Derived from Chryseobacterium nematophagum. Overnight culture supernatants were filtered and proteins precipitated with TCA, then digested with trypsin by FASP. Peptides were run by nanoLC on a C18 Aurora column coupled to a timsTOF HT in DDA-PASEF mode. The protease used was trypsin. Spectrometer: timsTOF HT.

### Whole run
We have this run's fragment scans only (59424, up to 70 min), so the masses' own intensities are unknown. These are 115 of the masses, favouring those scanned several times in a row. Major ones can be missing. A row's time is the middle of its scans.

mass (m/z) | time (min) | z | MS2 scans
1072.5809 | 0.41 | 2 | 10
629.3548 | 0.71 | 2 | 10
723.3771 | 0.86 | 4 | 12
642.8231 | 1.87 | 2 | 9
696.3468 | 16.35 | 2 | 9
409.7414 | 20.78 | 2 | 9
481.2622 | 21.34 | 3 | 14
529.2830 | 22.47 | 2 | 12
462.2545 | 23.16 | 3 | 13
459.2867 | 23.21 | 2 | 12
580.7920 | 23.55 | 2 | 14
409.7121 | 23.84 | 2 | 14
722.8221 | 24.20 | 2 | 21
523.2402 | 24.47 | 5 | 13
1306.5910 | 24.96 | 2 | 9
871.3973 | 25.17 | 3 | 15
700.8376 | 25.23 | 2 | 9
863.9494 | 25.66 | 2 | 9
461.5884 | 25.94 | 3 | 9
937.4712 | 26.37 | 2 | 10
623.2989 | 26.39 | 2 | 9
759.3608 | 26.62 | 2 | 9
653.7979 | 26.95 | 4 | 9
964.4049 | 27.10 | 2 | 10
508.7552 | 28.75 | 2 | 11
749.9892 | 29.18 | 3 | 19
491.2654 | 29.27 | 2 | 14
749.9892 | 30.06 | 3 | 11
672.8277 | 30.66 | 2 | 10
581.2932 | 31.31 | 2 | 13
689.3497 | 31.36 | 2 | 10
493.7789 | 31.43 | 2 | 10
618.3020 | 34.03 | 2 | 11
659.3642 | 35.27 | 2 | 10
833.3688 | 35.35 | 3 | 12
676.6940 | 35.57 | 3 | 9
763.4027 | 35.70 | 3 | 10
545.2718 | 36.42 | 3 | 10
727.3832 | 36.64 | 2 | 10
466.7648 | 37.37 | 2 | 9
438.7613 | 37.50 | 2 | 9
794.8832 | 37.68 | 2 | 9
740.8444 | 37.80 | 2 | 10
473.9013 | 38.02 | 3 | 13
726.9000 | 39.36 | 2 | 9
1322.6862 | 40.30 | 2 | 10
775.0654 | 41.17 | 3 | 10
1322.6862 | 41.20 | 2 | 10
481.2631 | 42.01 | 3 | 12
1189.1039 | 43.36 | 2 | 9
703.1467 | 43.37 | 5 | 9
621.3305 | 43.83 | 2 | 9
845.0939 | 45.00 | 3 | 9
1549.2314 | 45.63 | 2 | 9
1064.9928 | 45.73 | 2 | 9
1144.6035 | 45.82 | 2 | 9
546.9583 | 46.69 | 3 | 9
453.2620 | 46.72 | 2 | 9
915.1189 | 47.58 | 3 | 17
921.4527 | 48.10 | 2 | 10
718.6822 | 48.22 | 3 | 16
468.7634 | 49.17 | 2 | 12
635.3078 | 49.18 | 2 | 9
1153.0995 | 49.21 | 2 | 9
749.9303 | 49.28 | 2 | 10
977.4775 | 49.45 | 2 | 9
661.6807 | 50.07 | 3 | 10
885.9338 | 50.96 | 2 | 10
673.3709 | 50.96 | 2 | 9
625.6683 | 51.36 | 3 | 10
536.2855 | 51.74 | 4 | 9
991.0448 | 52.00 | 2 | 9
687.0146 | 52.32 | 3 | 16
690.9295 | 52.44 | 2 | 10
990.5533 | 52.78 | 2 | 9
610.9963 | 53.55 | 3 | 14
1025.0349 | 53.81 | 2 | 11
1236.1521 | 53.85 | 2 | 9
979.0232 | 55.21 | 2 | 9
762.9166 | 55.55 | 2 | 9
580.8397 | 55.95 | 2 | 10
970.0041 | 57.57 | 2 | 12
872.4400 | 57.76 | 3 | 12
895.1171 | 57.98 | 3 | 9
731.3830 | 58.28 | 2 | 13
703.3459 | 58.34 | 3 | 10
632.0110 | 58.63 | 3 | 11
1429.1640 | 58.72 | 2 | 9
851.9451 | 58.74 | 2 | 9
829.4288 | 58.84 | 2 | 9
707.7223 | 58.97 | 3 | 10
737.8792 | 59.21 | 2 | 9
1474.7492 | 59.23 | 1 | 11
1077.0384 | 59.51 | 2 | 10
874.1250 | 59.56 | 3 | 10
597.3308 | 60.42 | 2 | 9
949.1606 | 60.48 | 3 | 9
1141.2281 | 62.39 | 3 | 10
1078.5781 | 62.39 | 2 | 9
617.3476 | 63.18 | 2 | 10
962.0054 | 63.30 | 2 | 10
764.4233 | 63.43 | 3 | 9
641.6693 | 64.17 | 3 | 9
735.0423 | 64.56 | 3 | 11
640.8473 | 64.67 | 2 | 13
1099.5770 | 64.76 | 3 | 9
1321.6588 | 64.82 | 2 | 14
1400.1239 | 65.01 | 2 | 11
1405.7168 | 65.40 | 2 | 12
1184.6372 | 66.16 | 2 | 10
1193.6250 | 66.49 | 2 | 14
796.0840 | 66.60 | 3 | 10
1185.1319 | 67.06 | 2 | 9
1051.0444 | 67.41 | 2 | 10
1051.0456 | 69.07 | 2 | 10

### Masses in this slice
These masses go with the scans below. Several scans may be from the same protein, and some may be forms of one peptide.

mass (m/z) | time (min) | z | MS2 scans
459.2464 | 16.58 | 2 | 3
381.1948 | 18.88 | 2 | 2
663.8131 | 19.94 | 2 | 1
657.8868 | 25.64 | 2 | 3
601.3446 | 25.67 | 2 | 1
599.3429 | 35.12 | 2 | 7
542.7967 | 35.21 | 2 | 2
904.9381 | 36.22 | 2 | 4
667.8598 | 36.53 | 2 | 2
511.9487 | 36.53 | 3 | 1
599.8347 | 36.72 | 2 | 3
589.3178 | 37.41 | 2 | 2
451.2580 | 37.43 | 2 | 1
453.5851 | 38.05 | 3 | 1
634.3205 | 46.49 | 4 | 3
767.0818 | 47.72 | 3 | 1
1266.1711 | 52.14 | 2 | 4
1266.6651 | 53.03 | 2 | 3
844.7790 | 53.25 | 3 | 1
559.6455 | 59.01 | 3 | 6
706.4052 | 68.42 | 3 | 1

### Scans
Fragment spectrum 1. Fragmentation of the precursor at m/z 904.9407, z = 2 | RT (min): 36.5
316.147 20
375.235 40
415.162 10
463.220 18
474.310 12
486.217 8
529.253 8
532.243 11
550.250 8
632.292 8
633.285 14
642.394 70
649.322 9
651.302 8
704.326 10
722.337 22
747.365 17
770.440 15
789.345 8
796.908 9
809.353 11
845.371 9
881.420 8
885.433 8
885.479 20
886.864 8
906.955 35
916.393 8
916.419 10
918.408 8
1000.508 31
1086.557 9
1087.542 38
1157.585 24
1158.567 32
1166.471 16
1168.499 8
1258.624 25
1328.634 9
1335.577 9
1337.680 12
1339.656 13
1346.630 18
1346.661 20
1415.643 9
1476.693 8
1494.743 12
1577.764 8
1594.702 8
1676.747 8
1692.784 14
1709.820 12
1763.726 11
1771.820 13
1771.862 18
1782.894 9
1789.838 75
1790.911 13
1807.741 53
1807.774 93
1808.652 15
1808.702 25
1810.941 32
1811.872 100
Match: SEVFSTASDN[Deamidated]QPAVSIR - strong, 85%; SEVFSTASDNQ[Deamidated]PAVSIR - very weak, 15%
The site of the modification is ambiguous.
Peak assignments, assuming the first: 375.24 -> y3 | 474.31 -> y4 | 642.39 -> y6 | 770.44 -> y7 | 885.48 -> y8 | 1000.51 -> y9 | 1087.54 -> y10 | 1158.57 -> y11 | 1346.66 -> y13 | 747.37 -> y14(2+) | 796.91 -> y15(2+) | 316.15 -> b3 | 463.22 -> b4 | 550.25 -> b5 | 651.30 -> b6 | 722.34 -> b7 | 809.35 -> b8 | 1335.58 -> b13 | 1328.63 -> y13-18 | 1476.69 -> y14-17 | 532.24 -> b5-18 | 633.29 -> b6-18 | 704.33 -> b7-18

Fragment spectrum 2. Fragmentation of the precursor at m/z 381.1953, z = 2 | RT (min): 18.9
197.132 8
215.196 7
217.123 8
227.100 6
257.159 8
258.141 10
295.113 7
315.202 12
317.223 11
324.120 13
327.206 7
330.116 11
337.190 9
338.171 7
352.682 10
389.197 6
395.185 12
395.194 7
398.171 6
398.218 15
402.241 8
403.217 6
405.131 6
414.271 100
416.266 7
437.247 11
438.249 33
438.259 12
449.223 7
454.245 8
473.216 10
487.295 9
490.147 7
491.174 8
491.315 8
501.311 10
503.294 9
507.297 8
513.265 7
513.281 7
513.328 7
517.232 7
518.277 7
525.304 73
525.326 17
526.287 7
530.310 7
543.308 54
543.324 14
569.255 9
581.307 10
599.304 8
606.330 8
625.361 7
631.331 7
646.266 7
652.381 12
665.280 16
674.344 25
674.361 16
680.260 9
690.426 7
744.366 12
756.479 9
Match: SMEPVAK - moderate, 70%; something else - very weak, 30%
Peak assignments: 317.22 -> y3 | 414.27 -> y4 | 543.31 -> y5 | 674.36 -> y6 | 525.30 -> y5-18 | 526.29 -> y5-17 | 330.12 -> b3-18

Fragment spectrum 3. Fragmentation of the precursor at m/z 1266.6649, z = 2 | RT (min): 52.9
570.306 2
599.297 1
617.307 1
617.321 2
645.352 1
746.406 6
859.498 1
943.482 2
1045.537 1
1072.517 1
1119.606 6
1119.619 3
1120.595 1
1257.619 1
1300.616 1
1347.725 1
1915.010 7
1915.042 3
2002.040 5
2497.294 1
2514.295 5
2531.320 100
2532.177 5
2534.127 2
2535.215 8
Match: IELSSSPQTEIN[Deamidated]LPYITATATGPK - moderate, 80%; IELSSSPQTEINLPYITATATGPK as its M+1 isotope - very weak, 5%
The extra dalton could be deamidation or an isotope peak.
Peak assignments, assuming the first: 645.35 -> y7 | 746.41 -> y8 | 859.50 -> y9 | 1119.61 -> y11 | 1347.73 -> y13 | 1045.54 -> y20(2+) | 617.31 -> b6 | 943.48 -> b9 | 1072.52 -> b10 | 1300.62 -> b12 | 599.30 -> b6-18

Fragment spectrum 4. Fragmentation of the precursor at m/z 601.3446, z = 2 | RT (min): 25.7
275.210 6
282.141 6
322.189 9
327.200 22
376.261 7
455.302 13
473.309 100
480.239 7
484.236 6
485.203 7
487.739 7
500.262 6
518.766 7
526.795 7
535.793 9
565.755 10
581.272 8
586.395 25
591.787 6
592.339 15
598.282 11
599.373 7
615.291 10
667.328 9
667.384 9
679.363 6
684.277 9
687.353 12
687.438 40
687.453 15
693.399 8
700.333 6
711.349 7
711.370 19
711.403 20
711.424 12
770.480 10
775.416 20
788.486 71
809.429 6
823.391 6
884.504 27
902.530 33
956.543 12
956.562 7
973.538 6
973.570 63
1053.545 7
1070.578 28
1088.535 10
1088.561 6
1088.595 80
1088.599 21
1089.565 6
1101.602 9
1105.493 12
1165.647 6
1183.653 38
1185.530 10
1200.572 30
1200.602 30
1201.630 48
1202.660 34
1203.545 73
Match: IDANTTIPTKK - very strong, 99%
Peak assignments: 275.21 -> y2 | 376.26 -> y3 | 473.31 -> y4 | 586.40 -> y5 | 687.44 -> y6 | 788.49 -> y7 | 902.53 -> y8 | 973.57 -> y9 | 1088.60 -> y10 | 455.30 -> y4-18 | 770.48 -> y7-18 | 884.50 -> y8-18 | 956.54 -> y9-17 | 1070.58 -> y10-18 | 535.79 -> y10-18(2+) | 282.14 -> b3-18 | 598.28 -> b6-18 | 711.37 -> b7-18 | 592.34 -> parent-18(2+)

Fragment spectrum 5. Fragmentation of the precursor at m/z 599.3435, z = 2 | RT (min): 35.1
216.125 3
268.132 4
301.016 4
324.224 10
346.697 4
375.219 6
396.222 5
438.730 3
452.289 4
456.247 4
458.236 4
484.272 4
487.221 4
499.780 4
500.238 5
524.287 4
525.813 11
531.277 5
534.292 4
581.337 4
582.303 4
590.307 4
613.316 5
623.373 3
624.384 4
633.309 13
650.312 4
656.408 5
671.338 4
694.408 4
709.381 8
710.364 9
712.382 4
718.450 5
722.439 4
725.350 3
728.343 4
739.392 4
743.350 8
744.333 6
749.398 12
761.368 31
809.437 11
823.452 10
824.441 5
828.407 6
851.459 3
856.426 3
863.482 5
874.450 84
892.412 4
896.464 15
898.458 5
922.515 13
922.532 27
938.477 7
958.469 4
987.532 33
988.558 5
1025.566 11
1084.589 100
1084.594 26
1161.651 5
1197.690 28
Match: IPIIQEEVEK - very strong, 99%
Peak assignments: 375.22 -> y3 | 633.31 -> y5 | 761.37 -> y6 | 874.45 -> y7 | 987.53 -> y8 | 1084.59 -> y9 | 324.22 -> b3 | 694.41 -> b6 | 823.45 -> b7 | 922.53 -> b8 | 743.35 -> y6-18 | 744.33 -> y6-17 | 856.43 -> y7-18 | 534.29 -> y9-17(2+) | 452.29 -> internal-PIIQ | 484.27 -> internal-IIQE | 500.24 -> internal-IQEE

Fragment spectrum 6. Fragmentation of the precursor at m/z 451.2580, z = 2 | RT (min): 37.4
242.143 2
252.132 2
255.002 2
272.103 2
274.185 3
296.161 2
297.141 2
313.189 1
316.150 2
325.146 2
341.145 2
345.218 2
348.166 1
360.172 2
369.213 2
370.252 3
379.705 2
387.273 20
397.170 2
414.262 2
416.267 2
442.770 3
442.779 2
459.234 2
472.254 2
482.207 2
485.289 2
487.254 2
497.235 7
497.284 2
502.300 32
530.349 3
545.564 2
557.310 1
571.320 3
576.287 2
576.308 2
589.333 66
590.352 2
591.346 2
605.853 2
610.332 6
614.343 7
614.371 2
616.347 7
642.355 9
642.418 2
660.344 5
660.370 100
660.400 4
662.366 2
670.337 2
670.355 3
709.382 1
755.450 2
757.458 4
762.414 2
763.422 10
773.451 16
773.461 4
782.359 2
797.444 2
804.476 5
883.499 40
Match: QLASDLVR - very strong, 99%
Peak assignments: 274.19 -> y2 | 387.27 -> y3 | 502.30 -> y4 | 589.33 -> y5 | 660.37 -> y6 | 773.45 -> y7 | 313.19 -> b3 | 571.32 -> y5-18 | 642.36 -> y6-18 | 755.45 -> y7-18 | 296.16 -> b3-17 | 497.24 -> b5-18 | 316.15 -> internal-SDL

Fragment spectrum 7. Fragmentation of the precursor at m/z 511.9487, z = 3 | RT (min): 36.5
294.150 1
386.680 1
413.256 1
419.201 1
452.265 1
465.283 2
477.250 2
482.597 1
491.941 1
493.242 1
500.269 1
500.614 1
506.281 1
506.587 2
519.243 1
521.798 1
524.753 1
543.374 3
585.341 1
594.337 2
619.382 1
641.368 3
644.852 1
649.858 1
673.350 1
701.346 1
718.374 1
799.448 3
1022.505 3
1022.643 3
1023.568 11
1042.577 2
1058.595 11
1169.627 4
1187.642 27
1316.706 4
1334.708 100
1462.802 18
Match: AKFEQ[Deamidated]LASDLVRR - very strong, 99%
Peak assignments: 543.37 -> y4 | 465.28 -> y8(2+) | 1058.60 -> y9 | 1187.64 -> y10 | 1334.71 -> y11 | 1462.80 -> y12 | 718.37 -> b6 | 641.37 -> y5-17 | 799.45 -> y7-17 | 1169.63 -> y10-18 | 1316.71 -> y11-18 | 294.15 -> b5-18(2+) | 701.35 -> b6-17 | 506.28 -> parent-17(3+) | 519.24 -> internal-FEQ[Deamidated]L

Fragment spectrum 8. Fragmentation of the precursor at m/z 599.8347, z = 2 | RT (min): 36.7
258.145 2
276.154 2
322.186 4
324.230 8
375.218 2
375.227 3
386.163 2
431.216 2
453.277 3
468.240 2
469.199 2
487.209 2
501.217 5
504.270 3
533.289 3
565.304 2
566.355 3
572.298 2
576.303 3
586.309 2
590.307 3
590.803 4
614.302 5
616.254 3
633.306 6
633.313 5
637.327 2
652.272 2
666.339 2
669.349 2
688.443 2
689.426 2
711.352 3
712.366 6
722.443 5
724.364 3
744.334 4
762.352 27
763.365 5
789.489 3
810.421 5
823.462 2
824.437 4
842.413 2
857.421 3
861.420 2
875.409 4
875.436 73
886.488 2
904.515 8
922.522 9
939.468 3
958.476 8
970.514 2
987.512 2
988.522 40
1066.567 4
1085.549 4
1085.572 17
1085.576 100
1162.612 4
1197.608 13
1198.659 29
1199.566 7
Relative to scan 5, this peptide measures about 0.98 Da heavier. Shared peaks include scan 5's b3, y3 and y5. Shifted by that mass: that scan's b7 to 824.44, y6 to 762.35, y7 to 875.44, y8 to 988.52, y9 to 1085.57.
Match: IPIIQ[Deamidated]EEVEK - very strong, 99%
Peak assignments: 276.15 -> y2 | 375.23 -> y3 | 504.27 -> y4 | 633.31 -> y5 | 762.35 -> y6 | 875.44 -> y7 | 988.52 -> y8 | 1085.57 -> y9 | 324.23 -> b3 | 566.36 -> b5 | 824.44 -> b7 | 258.15 -> y2-18 | 744.33 -> y6-18 | 857.42 -> y7-18 | 970.51 -> y8-18 | 1198.66 -> parent | 501.22 -> internal-IQ[Deamidated]EE | 711.35 -> internal-PIIQ[Deamidated]EE

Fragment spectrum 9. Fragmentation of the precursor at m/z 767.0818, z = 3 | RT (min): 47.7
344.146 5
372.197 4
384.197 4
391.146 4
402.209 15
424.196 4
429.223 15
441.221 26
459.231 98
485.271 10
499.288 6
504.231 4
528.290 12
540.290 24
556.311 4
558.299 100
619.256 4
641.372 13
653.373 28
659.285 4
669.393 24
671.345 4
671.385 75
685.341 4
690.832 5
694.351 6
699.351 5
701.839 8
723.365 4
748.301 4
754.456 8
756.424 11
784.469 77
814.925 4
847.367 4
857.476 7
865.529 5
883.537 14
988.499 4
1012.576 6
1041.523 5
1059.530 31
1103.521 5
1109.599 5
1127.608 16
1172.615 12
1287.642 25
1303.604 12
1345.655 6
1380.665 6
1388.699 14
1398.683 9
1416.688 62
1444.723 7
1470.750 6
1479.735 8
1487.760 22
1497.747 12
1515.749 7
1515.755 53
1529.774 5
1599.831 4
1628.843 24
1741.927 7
Match: ALKDAGLSTSDIDEVILVGGST[Dehydrated]R - weak, 45%; ALKDAGLSTSDIDEVILVGGS[Dehydrated]TR - weak, 40%
The site of the modification is ambiguous.
Peak assignments, assuming the first: 402.21 -> y4 | 459.23 -> y5 | 558.30 -> y6 | 671.39 -> y7 | 784.47 -> y8 | 883.54 -> y9 | 1012.58 -> y10 | 1127.61 -> y11 | 499.29 -> b5 | 556.31 -> b6 | 669.39 -> b7 | 756.42 -> b8 | 857.48 -> b9 | 1059.53 -> b11 | 1172.62 -> b12 | 1287.64 -> b13 | 1416.69 -> b14 | 1515.76 -> b15 | 1628.84 -> b16 | 814.93 -> b16(2+) | 1741.93 -> b17 | 384.20 -> y4-18 | 441.22 -> y5-18 | 540.29 -> y6-18 | 653.37 -> y7-18 | 865.53 -> y9-18 | 1109.60 -> y11-18 | 1041.52 -> b11-18 | 1398.68 -> b14-18 | 1497.75 -> b15-18 | 1388.70 -> a14 | 1487.76 -> a15 | 344.15 -> internal-DID | 391.15 -> internal-STSD

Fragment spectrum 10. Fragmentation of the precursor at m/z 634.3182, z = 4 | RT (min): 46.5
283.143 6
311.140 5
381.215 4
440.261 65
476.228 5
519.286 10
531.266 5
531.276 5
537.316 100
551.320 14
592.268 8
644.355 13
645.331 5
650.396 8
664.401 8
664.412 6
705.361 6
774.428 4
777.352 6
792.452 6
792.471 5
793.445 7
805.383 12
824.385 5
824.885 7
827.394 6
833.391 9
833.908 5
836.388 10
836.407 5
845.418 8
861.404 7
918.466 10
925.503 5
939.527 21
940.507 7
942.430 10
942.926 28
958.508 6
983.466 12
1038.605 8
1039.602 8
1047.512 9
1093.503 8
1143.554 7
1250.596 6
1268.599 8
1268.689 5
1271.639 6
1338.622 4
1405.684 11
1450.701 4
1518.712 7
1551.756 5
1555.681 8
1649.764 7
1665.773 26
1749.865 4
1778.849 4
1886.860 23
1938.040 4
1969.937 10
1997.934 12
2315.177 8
Match: SMFNDN[Deamidated]KEIGRFDLTDIPPAPR - very weak, 30%; SMFN[Deamidated]DNKEIGRFDLTDIPPAPR - very weak, 25%; something else - weak, 45%
The site of the modification is ambiguous.
Peak assignments, assuming the first: 440.26 -> y4 | 537.32 -> y5 | 650.40 -> y6 | 1555.68 -> b13 | 942.93 -> b16(2+) | 1997.93 -> b17 | 1969.94 -> a17 | 845.42 -> parent(3+) | 476.23 -> internal-GRFD

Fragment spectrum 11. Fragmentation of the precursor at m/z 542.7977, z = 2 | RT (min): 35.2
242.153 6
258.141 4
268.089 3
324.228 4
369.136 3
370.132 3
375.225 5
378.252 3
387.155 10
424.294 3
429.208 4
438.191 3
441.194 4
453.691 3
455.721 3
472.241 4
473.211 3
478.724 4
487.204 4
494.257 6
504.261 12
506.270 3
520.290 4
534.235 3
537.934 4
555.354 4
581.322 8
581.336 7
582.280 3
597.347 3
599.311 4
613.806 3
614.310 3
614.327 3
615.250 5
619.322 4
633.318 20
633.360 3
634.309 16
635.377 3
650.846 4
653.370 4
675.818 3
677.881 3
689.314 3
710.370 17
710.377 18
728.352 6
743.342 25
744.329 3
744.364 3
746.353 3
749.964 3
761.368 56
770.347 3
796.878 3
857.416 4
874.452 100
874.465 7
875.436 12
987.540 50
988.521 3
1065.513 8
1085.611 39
Compared with scan 5, this peptide measures about 113.09 Da lighter. The peaks in common include scan 5's y3, y5, y6, y7 and y8. Shifted by that mass: that scan's b7 to 710.37 (b6 here).
Match: PIIQEEVEK - very strong, 99%
Peak assignments: 375.23 -> y3 | 504.26 -> y4 | 633.32 -> y5 | 761.37 -> y6 | 874.45 -> y7 | 987.54 -> y8 | 324.23 -> b3 | 581.34 -> b5 | 710.37 -> b6 | 258.14 -> y2-18 | 744.33 -> y6-17 | 857.42 -> y7-17 | 429.21 -> y7-17(2+) | 487.20 -> internal-EEVE

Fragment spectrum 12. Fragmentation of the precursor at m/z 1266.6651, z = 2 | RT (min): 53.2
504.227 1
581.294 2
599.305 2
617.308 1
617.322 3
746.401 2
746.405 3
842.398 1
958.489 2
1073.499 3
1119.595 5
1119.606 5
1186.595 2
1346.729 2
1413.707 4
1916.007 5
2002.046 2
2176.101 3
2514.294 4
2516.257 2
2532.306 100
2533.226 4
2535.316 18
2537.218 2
Match: IELSSSPQ[Deamidated]TEINLPYITATATGPK - weak, 55%; something else - weak, 45%
Peak assignments: 746.41 -> y8 | 1119.61 -> y11 | 1346.73 -> y13 | 1916.01 -> y18 | 958.49 -> y18(2+) | 617.31 -> b6 | 1073.50 -> b10 | 1186.60 -> b11 | 1413.71 -> b13 | 599.31 -> b6-18 | 2532.31 -> parent

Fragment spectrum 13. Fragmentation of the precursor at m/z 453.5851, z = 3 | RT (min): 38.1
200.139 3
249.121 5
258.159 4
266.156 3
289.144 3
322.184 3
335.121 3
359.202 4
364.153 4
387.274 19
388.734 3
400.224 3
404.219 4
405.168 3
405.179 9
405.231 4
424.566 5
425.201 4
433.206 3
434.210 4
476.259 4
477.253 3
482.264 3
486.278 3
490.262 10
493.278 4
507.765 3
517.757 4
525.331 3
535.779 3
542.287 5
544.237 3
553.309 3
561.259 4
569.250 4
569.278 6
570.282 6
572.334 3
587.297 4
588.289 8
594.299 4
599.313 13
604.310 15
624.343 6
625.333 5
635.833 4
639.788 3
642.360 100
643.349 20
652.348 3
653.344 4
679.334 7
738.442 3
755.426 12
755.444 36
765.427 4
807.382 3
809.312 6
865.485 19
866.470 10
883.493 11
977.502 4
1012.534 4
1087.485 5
Match: AKFEQLAS[Dehydrated]DLVR - weak, 55%; AKFEQLASD[Dehydrated]LVR - very weak, 35%
The site of the modification is ambiguous.
Peak assignments, assuming the first: 387.27 -> y3 | 642.36 -> y6 | 755.44 -> y7 | 883.49 -> y8 | 1012.53 -> y9 | 200.14 -> b2 | 476.26 -> b4 | 604.31 -> b5 | 359.20 -> b6(2+) | 553.31 -> y5-18 | 624.34 -> y6-18 | 625.33 -> y6-17 | 865.49 -> y8-18 | 866.47 -> y8-17 | 635.83 -> y11-17(2+) | 405.18 -> internal-FEQ

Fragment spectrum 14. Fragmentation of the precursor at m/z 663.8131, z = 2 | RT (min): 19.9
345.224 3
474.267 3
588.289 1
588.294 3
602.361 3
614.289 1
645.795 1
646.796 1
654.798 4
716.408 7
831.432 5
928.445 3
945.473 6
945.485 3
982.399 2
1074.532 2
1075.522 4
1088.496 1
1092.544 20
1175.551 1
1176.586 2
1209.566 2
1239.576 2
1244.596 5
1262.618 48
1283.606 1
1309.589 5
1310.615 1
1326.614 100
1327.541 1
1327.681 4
Match: SM[Oxidation]FNDNKEIGR - very strong, 99%
Peak assignments: 345.22 -> y3 | 474.27 -> y4 | 602.36 -> y5 | 716.41 -> y6 | 831.43 -> y7 | 945.47 -> y8 | 1092.54 -> y9 | 1239.58 -> y10 | 982.40 -> b8 | 928.45 -> y8-17 | 1074.53 -> y9-18 | 1075.52 -> y9-17 | 1088.50 -> b10-64 | 654.80 -> parent-18(2+) | 1326.61 -> parent

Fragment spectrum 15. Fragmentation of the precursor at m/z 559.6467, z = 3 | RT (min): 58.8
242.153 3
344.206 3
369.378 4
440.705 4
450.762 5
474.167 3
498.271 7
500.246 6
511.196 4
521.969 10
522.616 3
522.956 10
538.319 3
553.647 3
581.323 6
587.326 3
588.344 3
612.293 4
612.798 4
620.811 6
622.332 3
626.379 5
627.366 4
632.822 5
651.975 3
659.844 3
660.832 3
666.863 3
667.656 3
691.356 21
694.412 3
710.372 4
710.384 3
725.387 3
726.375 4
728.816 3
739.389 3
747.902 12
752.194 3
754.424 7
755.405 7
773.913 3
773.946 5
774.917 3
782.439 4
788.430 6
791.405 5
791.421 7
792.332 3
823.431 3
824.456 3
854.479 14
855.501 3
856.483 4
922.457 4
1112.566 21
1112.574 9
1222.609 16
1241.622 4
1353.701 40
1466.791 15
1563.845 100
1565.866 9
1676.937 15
Compared with scan 5, the neutral mass is about 479.25 Da heavier. Recurring here: scan 5's b6. Shifted by that mass: that scan's y3 to 854.48 (y7 here), y5 to 1112.57 (y9 here), y7 to 1353.70 (y11 here), y8 to 1466.79 (y12 here), y9 to 1563.85 (y13 here).
Match: IPIIQEEVEKFFGK - very strong, 99%
Peak assignments: 498.27 -> y4 | 755.41 -> y6 | 854.48 -> y7 | 1112.57 -> y9 | 620.81 -> y10(2+) | 1353.70 -> y11 | 1466.79 -> y12 | 1563.85 -> y13 | 782.44 -> y13(2+) | 694.41 -> b6 | 1222.61 -> y10-18 | 612.29 -> y10-17(2+) | 725.39 -> y12-17(2+) | 773.91 -> y13-17(2+) | 581.32 -> b10-18(2+) | 553.65 -> parent-18(3+) | 1676.94 -> parent | 710.37 -> internal-PIIQEE | 612.80 -> y10-17(2+) isotope

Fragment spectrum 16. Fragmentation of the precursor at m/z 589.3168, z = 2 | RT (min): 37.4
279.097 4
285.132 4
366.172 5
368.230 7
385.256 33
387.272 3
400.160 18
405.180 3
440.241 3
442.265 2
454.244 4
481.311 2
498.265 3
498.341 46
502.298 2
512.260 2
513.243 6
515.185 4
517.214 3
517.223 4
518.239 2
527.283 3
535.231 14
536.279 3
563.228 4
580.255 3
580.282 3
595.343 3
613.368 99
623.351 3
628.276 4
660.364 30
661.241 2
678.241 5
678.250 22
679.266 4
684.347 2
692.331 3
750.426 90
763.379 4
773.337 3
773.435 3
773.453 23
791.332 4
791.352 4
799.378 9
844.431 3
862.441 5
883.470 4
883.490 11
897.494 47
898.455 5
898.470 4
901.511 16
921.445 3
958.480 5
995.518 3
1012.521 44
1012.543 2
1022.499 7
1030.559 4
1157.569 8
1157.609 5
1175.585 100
Compared with scan 6, the neutral mass is about 276.12 Da heavier. The peaks in common include that scan's y3, y4, y6 and y7.
Match: FEQLASDLVR - strong, 90%
Peak assignments: 387.27 -> y3 | 502.30 -> y4 | 660.36 -> y6 | 773.45 -> y7 | 901.51 -> y8 | 1030.56 -> y9 | 405.18 -> b3 | 791.35 -> b7 | 883.49 -> y8-18 | 1012.54 -> y9-18 | 773.34 -> b7-18

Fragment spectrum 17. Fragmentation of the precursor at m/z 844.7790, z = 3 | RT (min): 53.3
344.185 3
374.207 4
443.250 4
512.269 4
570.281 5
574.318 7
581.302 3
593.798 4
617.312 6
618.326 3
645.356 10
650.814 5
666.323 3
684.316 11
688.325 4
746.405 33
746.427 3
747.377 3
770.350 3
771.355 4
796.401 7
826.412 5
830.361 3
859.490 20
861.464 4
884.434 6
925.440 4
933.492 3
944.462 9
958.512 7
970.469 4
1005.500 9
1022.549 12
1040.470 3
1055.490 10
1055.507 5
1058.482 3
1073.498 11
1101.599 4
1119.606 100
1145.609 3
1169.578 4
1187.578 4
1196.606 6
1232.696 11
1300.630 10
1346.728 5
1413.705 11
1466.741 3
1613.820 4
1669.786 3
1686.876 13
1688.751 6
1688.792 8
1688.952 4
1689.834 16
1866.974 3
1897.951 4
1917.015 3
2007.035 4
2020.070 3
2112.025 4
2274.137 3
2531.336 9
Match: IELSSSPQ[Deamidated]TEINLPYITATATGPK - strong, 95%
Peak assignments: 574.32 -> y6 | 645.36 -> y7 | 746.41 -> y8 | 859.49 -> y9 | 1022.55 -> y10 | 1119.61 -> y11 | 1232.70 -> y12 | 1346.73 -> y13 | 958.51 -> y18(2+) | 1145.61 -> y22(2+) | 443.25 -> b4 | 617.31 -> b6 | 944.46 -> b9 | 1073.50 -> b10 | 1300.63 -> b12 | 1413.71 -> b13 | 1101.60 -> y11-18 | 512.27 -> b5-18 | 1055.49 -> b10-18 | 1169.58 -> b11-17 | 374.21 -> internal-LPY | 570.28 -> internal-PQ[Deamidated]TEI | 684.32 -> internal-PQ[Deamidated]TEIN

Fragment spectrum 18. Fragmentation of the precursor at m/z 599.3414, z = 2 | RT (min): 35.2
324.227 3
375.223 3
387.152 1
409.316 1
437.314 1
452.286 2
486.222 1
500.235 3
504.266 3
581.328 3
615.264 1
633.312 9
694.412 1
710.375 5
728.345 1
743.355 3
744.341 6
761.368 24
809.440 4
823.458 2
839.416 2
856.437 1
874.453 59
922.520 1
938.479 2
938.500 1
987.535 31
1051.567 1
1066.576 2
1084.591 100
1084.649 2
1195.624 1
Same precursor as scan 5 and at about the same time. The peaks in common include that scan's b7, b8, y3, y5, y6, y7, y8 and y9.
Match: IPIIQEEVEK - very strong, 99%
Peak assignments: 375.22 -> y3 | 504.27 -> y4 | 633.31 -> y5 | 761.37 -> y6 | 874.45 -> y7 | 987.54 -> y8 | 1084.59 -> y9 | 324.23 -> b3 | 437.31 -> b4 | 694.41 -> b6 | 823.46 -> b7 | 922.52 -> b8 | 1051.57 -> b9 | 743.36 -> y6-18 | 744.34 -> y6-17 | 856.44 -> y7-18 | 1066.58 -> y9-18 | 409.32 -> a4 | 387.15 -> internal-QEE | 452.29 -> internal-PIIQ | 486.22 -> internal-QEEV | 500.24 -> internal-IQEE | 581.33 -> internal-PIIQE | 710.38 -> internal-PIIQEE

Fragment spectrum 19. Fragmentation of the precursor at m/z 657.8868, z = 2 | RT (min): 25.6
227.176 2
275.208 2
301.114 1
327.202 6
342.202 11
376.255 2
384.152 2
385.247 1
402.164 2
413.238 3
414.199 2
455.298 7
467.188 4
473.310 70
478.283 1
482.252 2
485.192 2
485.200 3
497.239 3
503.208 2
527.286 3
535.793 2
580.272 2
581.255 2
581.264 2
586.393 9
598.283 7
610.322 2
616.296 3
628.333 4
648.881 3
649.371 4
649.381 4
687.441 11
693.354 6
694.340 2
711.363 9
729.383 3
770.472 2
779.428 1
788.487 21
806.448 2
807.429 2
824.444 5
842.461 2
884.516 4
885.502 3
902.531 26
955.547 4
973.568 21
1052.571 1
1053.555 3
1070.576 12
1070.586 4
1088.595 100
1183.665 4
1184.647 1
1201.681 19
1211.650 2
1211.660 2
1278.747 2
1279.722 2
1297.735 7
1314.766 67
Compared with scan 4, this peptide measures about 113.08 Da heavier. The peaks in common include that scan's y3, y4, y5, y6, y7, y8, y9 and y10.
Match: LIDANTTIPTKK - very strong, 99%
Peak assignments: 275.21 -> y2 | 376.26 -> y3 | 473.31 -> y4 | 586.39 -> y5 | 687.44 -> y6 | 788.49 -> y7 | 902.53 -> y8 | 973.57 -> y9 | 1088.60 -> y10 | 1201.68 -> y11 | 227.18 -> b2 | 342.20 -> b3 | 413.24 -> b4 | 527.29 -> b5 | 628.33 -> b6 | 729.38 -> b7 | 842.46 -> b8 | 455.30 -> y4-18 | 770.47 -> y7-18 | 884.52 -> y8-18 | 885.50 -> y8-17 | 478.28 -> y9-18(2+) | 1070.59 -> y10-18 | 535.79 -> y10-18(2+) | 1183.67 -> y11-18 | 1184.65 -> y11-17 | 610.32 -> b6-18 | 711.36 -> b7-18 | 824.44 -> b8-18 | 385.25 -> a4 | 648.88 -> parent-18(2+) | 649.37 -> parent-17(2+) | 1314.77 -> parent | 301.11 -> internal-DAN | 327.20 -> internal-PTK | 402.16 -> internal-DANT | 414.20 -> internal-IDAN | 649.38 -> parent-18(2+) isotope

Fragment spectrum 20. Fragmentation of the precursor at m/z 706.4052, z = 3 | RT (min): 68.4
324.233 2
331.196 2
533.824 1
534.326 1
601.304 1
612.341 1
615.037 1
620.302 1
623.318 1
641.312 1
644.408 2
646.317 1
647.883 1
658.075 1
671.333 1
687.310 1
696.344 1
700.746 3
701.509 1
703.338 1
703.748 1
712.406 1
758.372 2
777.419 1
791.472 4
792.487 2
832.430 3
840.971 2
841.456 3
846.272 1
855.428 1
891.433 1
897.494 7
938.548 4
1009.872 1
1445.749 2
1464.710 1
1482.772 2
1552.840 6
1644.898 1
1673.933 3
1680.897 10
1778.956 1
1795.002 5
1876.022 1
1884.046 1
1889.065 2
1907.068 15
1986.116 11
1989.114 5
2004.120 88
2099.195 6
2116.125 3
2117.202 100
Compared with scan 15, the neutral mass is about 440.28 Da heavier. Shifted by that mass: that scan's y4 to 938.55 (y8 here), y9 to 1552.84 (y13 here), y12 to 1907.07 (y16 here), y13 to 2004.12 (y17 here).
Match: IPIIQEEVEKFFGKKPSK - very strong, 99%
Peak assignments: 331.20 -> y3 | 644.41 -> y6 | 791.47 -> y7 | 938.55 -> y8 | 533.82 -> y9(2+) | 647.88 -> y11(2+) | 712.41 -> y12(2+) | 1552.84 -> y13 | 1680.90 -> y14 | 897.49 -> y15(2+) | 1907.07 -> y16 | 2004.12 -> y17 | 324.23 -> b3 | 1884.05 -> b16 | 832.43 -> y14-17(2+) | 1889.07 -> y16-18 | 1986.12 -> y17-18 | 2117.20 -> parent | 534.33 -> y9(2+) isotope

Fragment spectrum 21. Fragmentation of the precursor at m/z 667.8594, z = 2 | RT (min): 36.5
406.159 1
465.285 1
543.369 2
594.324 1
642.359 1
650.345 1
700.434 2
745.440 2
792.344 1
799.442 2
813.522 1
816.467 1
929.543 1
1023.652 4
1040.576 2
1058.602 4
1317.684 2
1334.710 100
Against scan 7, this peptide measures about 199.12 Da lighter. The peaks in common include that scan's y4, y8(2+) and y9.
Match: FEQ[Deamidated]LASDLVRR - strong, 90%
Peak assignments: 543.37 -> y4 | 745.44 -> y6 | 816.47 -> y7 | 929.54 -> y8 | 465.29 -> y8(2+) | 1058.60 -> y9 | 594.32 -> y10(2+) | 406.16 -> b3 | 792.34 -> b7 | 799.44 -> y7-17 | 1040.58 -> y9-18 | 1334.71 -> parent

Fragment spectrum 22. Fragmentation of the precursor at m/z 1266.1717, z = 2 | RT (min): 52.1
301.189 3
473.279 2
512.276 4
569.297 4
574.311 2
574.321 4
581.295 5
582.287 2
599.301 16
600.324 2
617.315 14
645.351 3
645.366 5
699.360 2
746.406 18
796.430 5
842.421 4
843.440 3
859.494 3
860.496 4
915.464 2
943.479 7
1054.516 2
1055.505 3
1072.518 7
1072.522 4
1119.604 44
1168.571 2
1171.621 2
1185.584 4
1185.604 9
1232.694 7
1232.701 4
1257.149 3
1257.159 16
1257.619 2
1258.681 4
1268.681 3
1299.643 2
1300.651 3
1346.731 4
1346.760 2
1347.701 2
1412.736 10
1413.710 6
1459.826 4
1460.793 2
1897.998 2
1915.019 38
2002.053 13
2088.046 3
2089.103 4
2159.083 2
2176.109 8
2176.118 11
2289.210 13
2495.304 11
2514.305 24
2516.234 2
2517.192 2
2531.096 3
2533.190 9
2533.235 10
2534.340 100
Relative to scan 17, this peptide measures about 0.99 Da lighter. The peaks in common include that scan's b6, y6, y7, y8, y9, y11, y12 and y13. Shifted by that mass: that scan's b9 to 943.48, b10 to 1072.52, b12 to 1299.64, b13 to 1412.74.
Match: IELSSSPQTEINLPYITATATGPK - very strong, 99%
Peak assignments: 301.19 -> y3 | 473.28 -> y5 | 574.32 -> y6 | 645.35 -> y7 | 746.41 -> y8 | 859.49 -> y9 | 1119.60 -> y11 | 1232.69 -> y12 | 1346.73 -> y13 | 1459.83 -> y14 | 1915.02 -> y18 | 2002.05 -> y19 | 2089.10 -> y20 | 2176.12 -> y21 | 2289.21 -> y22 | 617.32 -> b6 | 842.42 -> b8 | 943.48 -> b9 | 1072.52 -> b10 | 1185.60 -> b11 | 1299.64 -> b12 | 1412.74 -> b13 | 1898.00 -> y18-17 | 2159.08 -> y21-17 | 512.28 -> b5-18 | 599.30 -> b6-18 | 1054.52 -> b10-18 | 1055.51 -> b10-17 | 1168.57 -> b11-17 | 1257.16 -> parent-18(2+) | 569.30 -> internal-PQTEI | 1300.65 -> b12 isotope

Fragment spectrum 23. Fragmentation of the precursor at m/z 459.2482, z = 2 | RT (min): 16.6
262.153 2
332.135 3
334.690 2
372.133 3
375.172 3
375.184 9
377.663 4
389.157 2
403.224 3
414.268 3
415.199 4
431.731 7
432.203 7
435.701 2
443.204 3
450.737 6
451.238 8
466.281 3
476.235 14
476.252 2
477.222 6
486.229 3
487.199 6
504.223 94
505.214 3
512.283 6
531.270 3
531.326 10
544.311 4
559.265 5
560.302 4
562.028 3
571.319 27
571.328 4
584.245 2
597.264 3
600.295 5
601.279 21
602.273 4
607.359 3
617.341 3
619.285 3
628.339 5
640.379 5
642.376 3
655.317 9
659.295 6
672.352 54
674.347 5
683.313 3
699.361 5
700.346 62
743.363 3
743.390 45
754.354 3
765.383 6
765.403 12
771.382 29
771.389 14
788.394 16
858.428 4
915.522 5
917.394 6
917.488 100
Match: RSMEPVAK - strong, 85%; something else - very weak, 15%
Peak assignments: 414.27 -> y4 | 674.35 -> y6 | 375.18 -> b3 | 504.22 -> b4 | 601.28 -> b5 | 700.35 -> b6 | 771.38 -> b7 | 743.36 -> y7-18 | 487.20 -> b4-17 | 584.25 -> b5-17 | 683.31 -> b6-17 | 754.35 -> b7-17 | 672.35 -> a6 | 743.39 -> a7 | 450.74 -> parent-17(2+) | 917.49 -> parent

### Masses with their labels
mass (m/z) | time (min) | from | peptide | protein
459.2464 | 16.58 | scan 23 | RSMEPVAK | dnaK
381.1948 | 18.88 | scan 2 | SMEPVAK (uncertain) | dnaK, if the peptide is right
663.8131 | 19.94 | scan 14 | SM[Oxidation]FNDNKEIGR | dnaK
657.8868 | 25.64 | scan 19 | LIDANTTIPTKK | dnaK
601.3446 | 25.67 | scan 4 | IDANTTIPTKK | dnaK
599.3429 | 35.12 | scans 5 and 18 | IPIIQEEVEK | dnaK
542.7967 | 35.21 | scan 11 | PIIQEEVEK | dnaK
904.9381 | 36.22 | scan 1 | SEVFSTASDN[Deamidated]QPAVSIR (site uncertain) | dnaK
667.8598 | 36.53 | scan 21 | FEQ[Deamidated]LASDLVRR | dnaK
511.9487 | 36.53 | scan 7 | AKFEQ[Deamidated]LASDLVRR | dnaK
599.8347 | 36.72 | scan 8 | IPIIQ[Deamidated]EEVEK | dnaK
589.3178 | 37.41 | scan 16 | FEQLASDLVR | dnaK
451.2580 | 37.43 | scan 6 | QLASDLVR | dnaK
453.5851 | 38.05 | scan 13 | AKFEQLAS[Dehydrated]DLVR (site uncertain) | dnaK
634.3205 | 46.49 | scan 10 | SMFNDN[Deamidated]KEIGRFDLTDIPPAPR (only a guess) | dnaK, if the peptide is right
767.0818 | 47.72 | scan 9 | ALKDAGLSTSDIDEVILVGGST[Dehydrated]R (site uncertain) | dnaK
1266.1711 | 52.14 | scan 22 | IELSSSPQTEINLPYITATATGPK | dnaK
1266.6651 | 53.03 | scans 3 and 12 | IELSSSPQTEIN[Deamidated]LPYITATATGPK (uncertain) | dnaK
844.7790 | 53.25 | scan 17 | IELSSSPQ[Deamidated]TEINLPYITATATGPK | dnaK
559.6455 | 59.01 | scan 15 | IPIIQEEVEKFFGK | dnaK
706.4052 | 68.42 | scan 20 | IPIIQEEVEKFFGKKPSK | dnaK

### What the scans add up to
- Scans 1, 3, 4, 5, 6, 7, 8, 9, 11, 13, 14, 15, 16, 17, 18, 19, 20, 21, 22 and 23: 16 peptides of Chaperone protein DnaK (dnaK, A0A3M7LBM4). These scans cover residues 265-288, 297-357, 405-433 and 440-450 of its 630 residues. Scans 2, 10 and 12 may belong here too.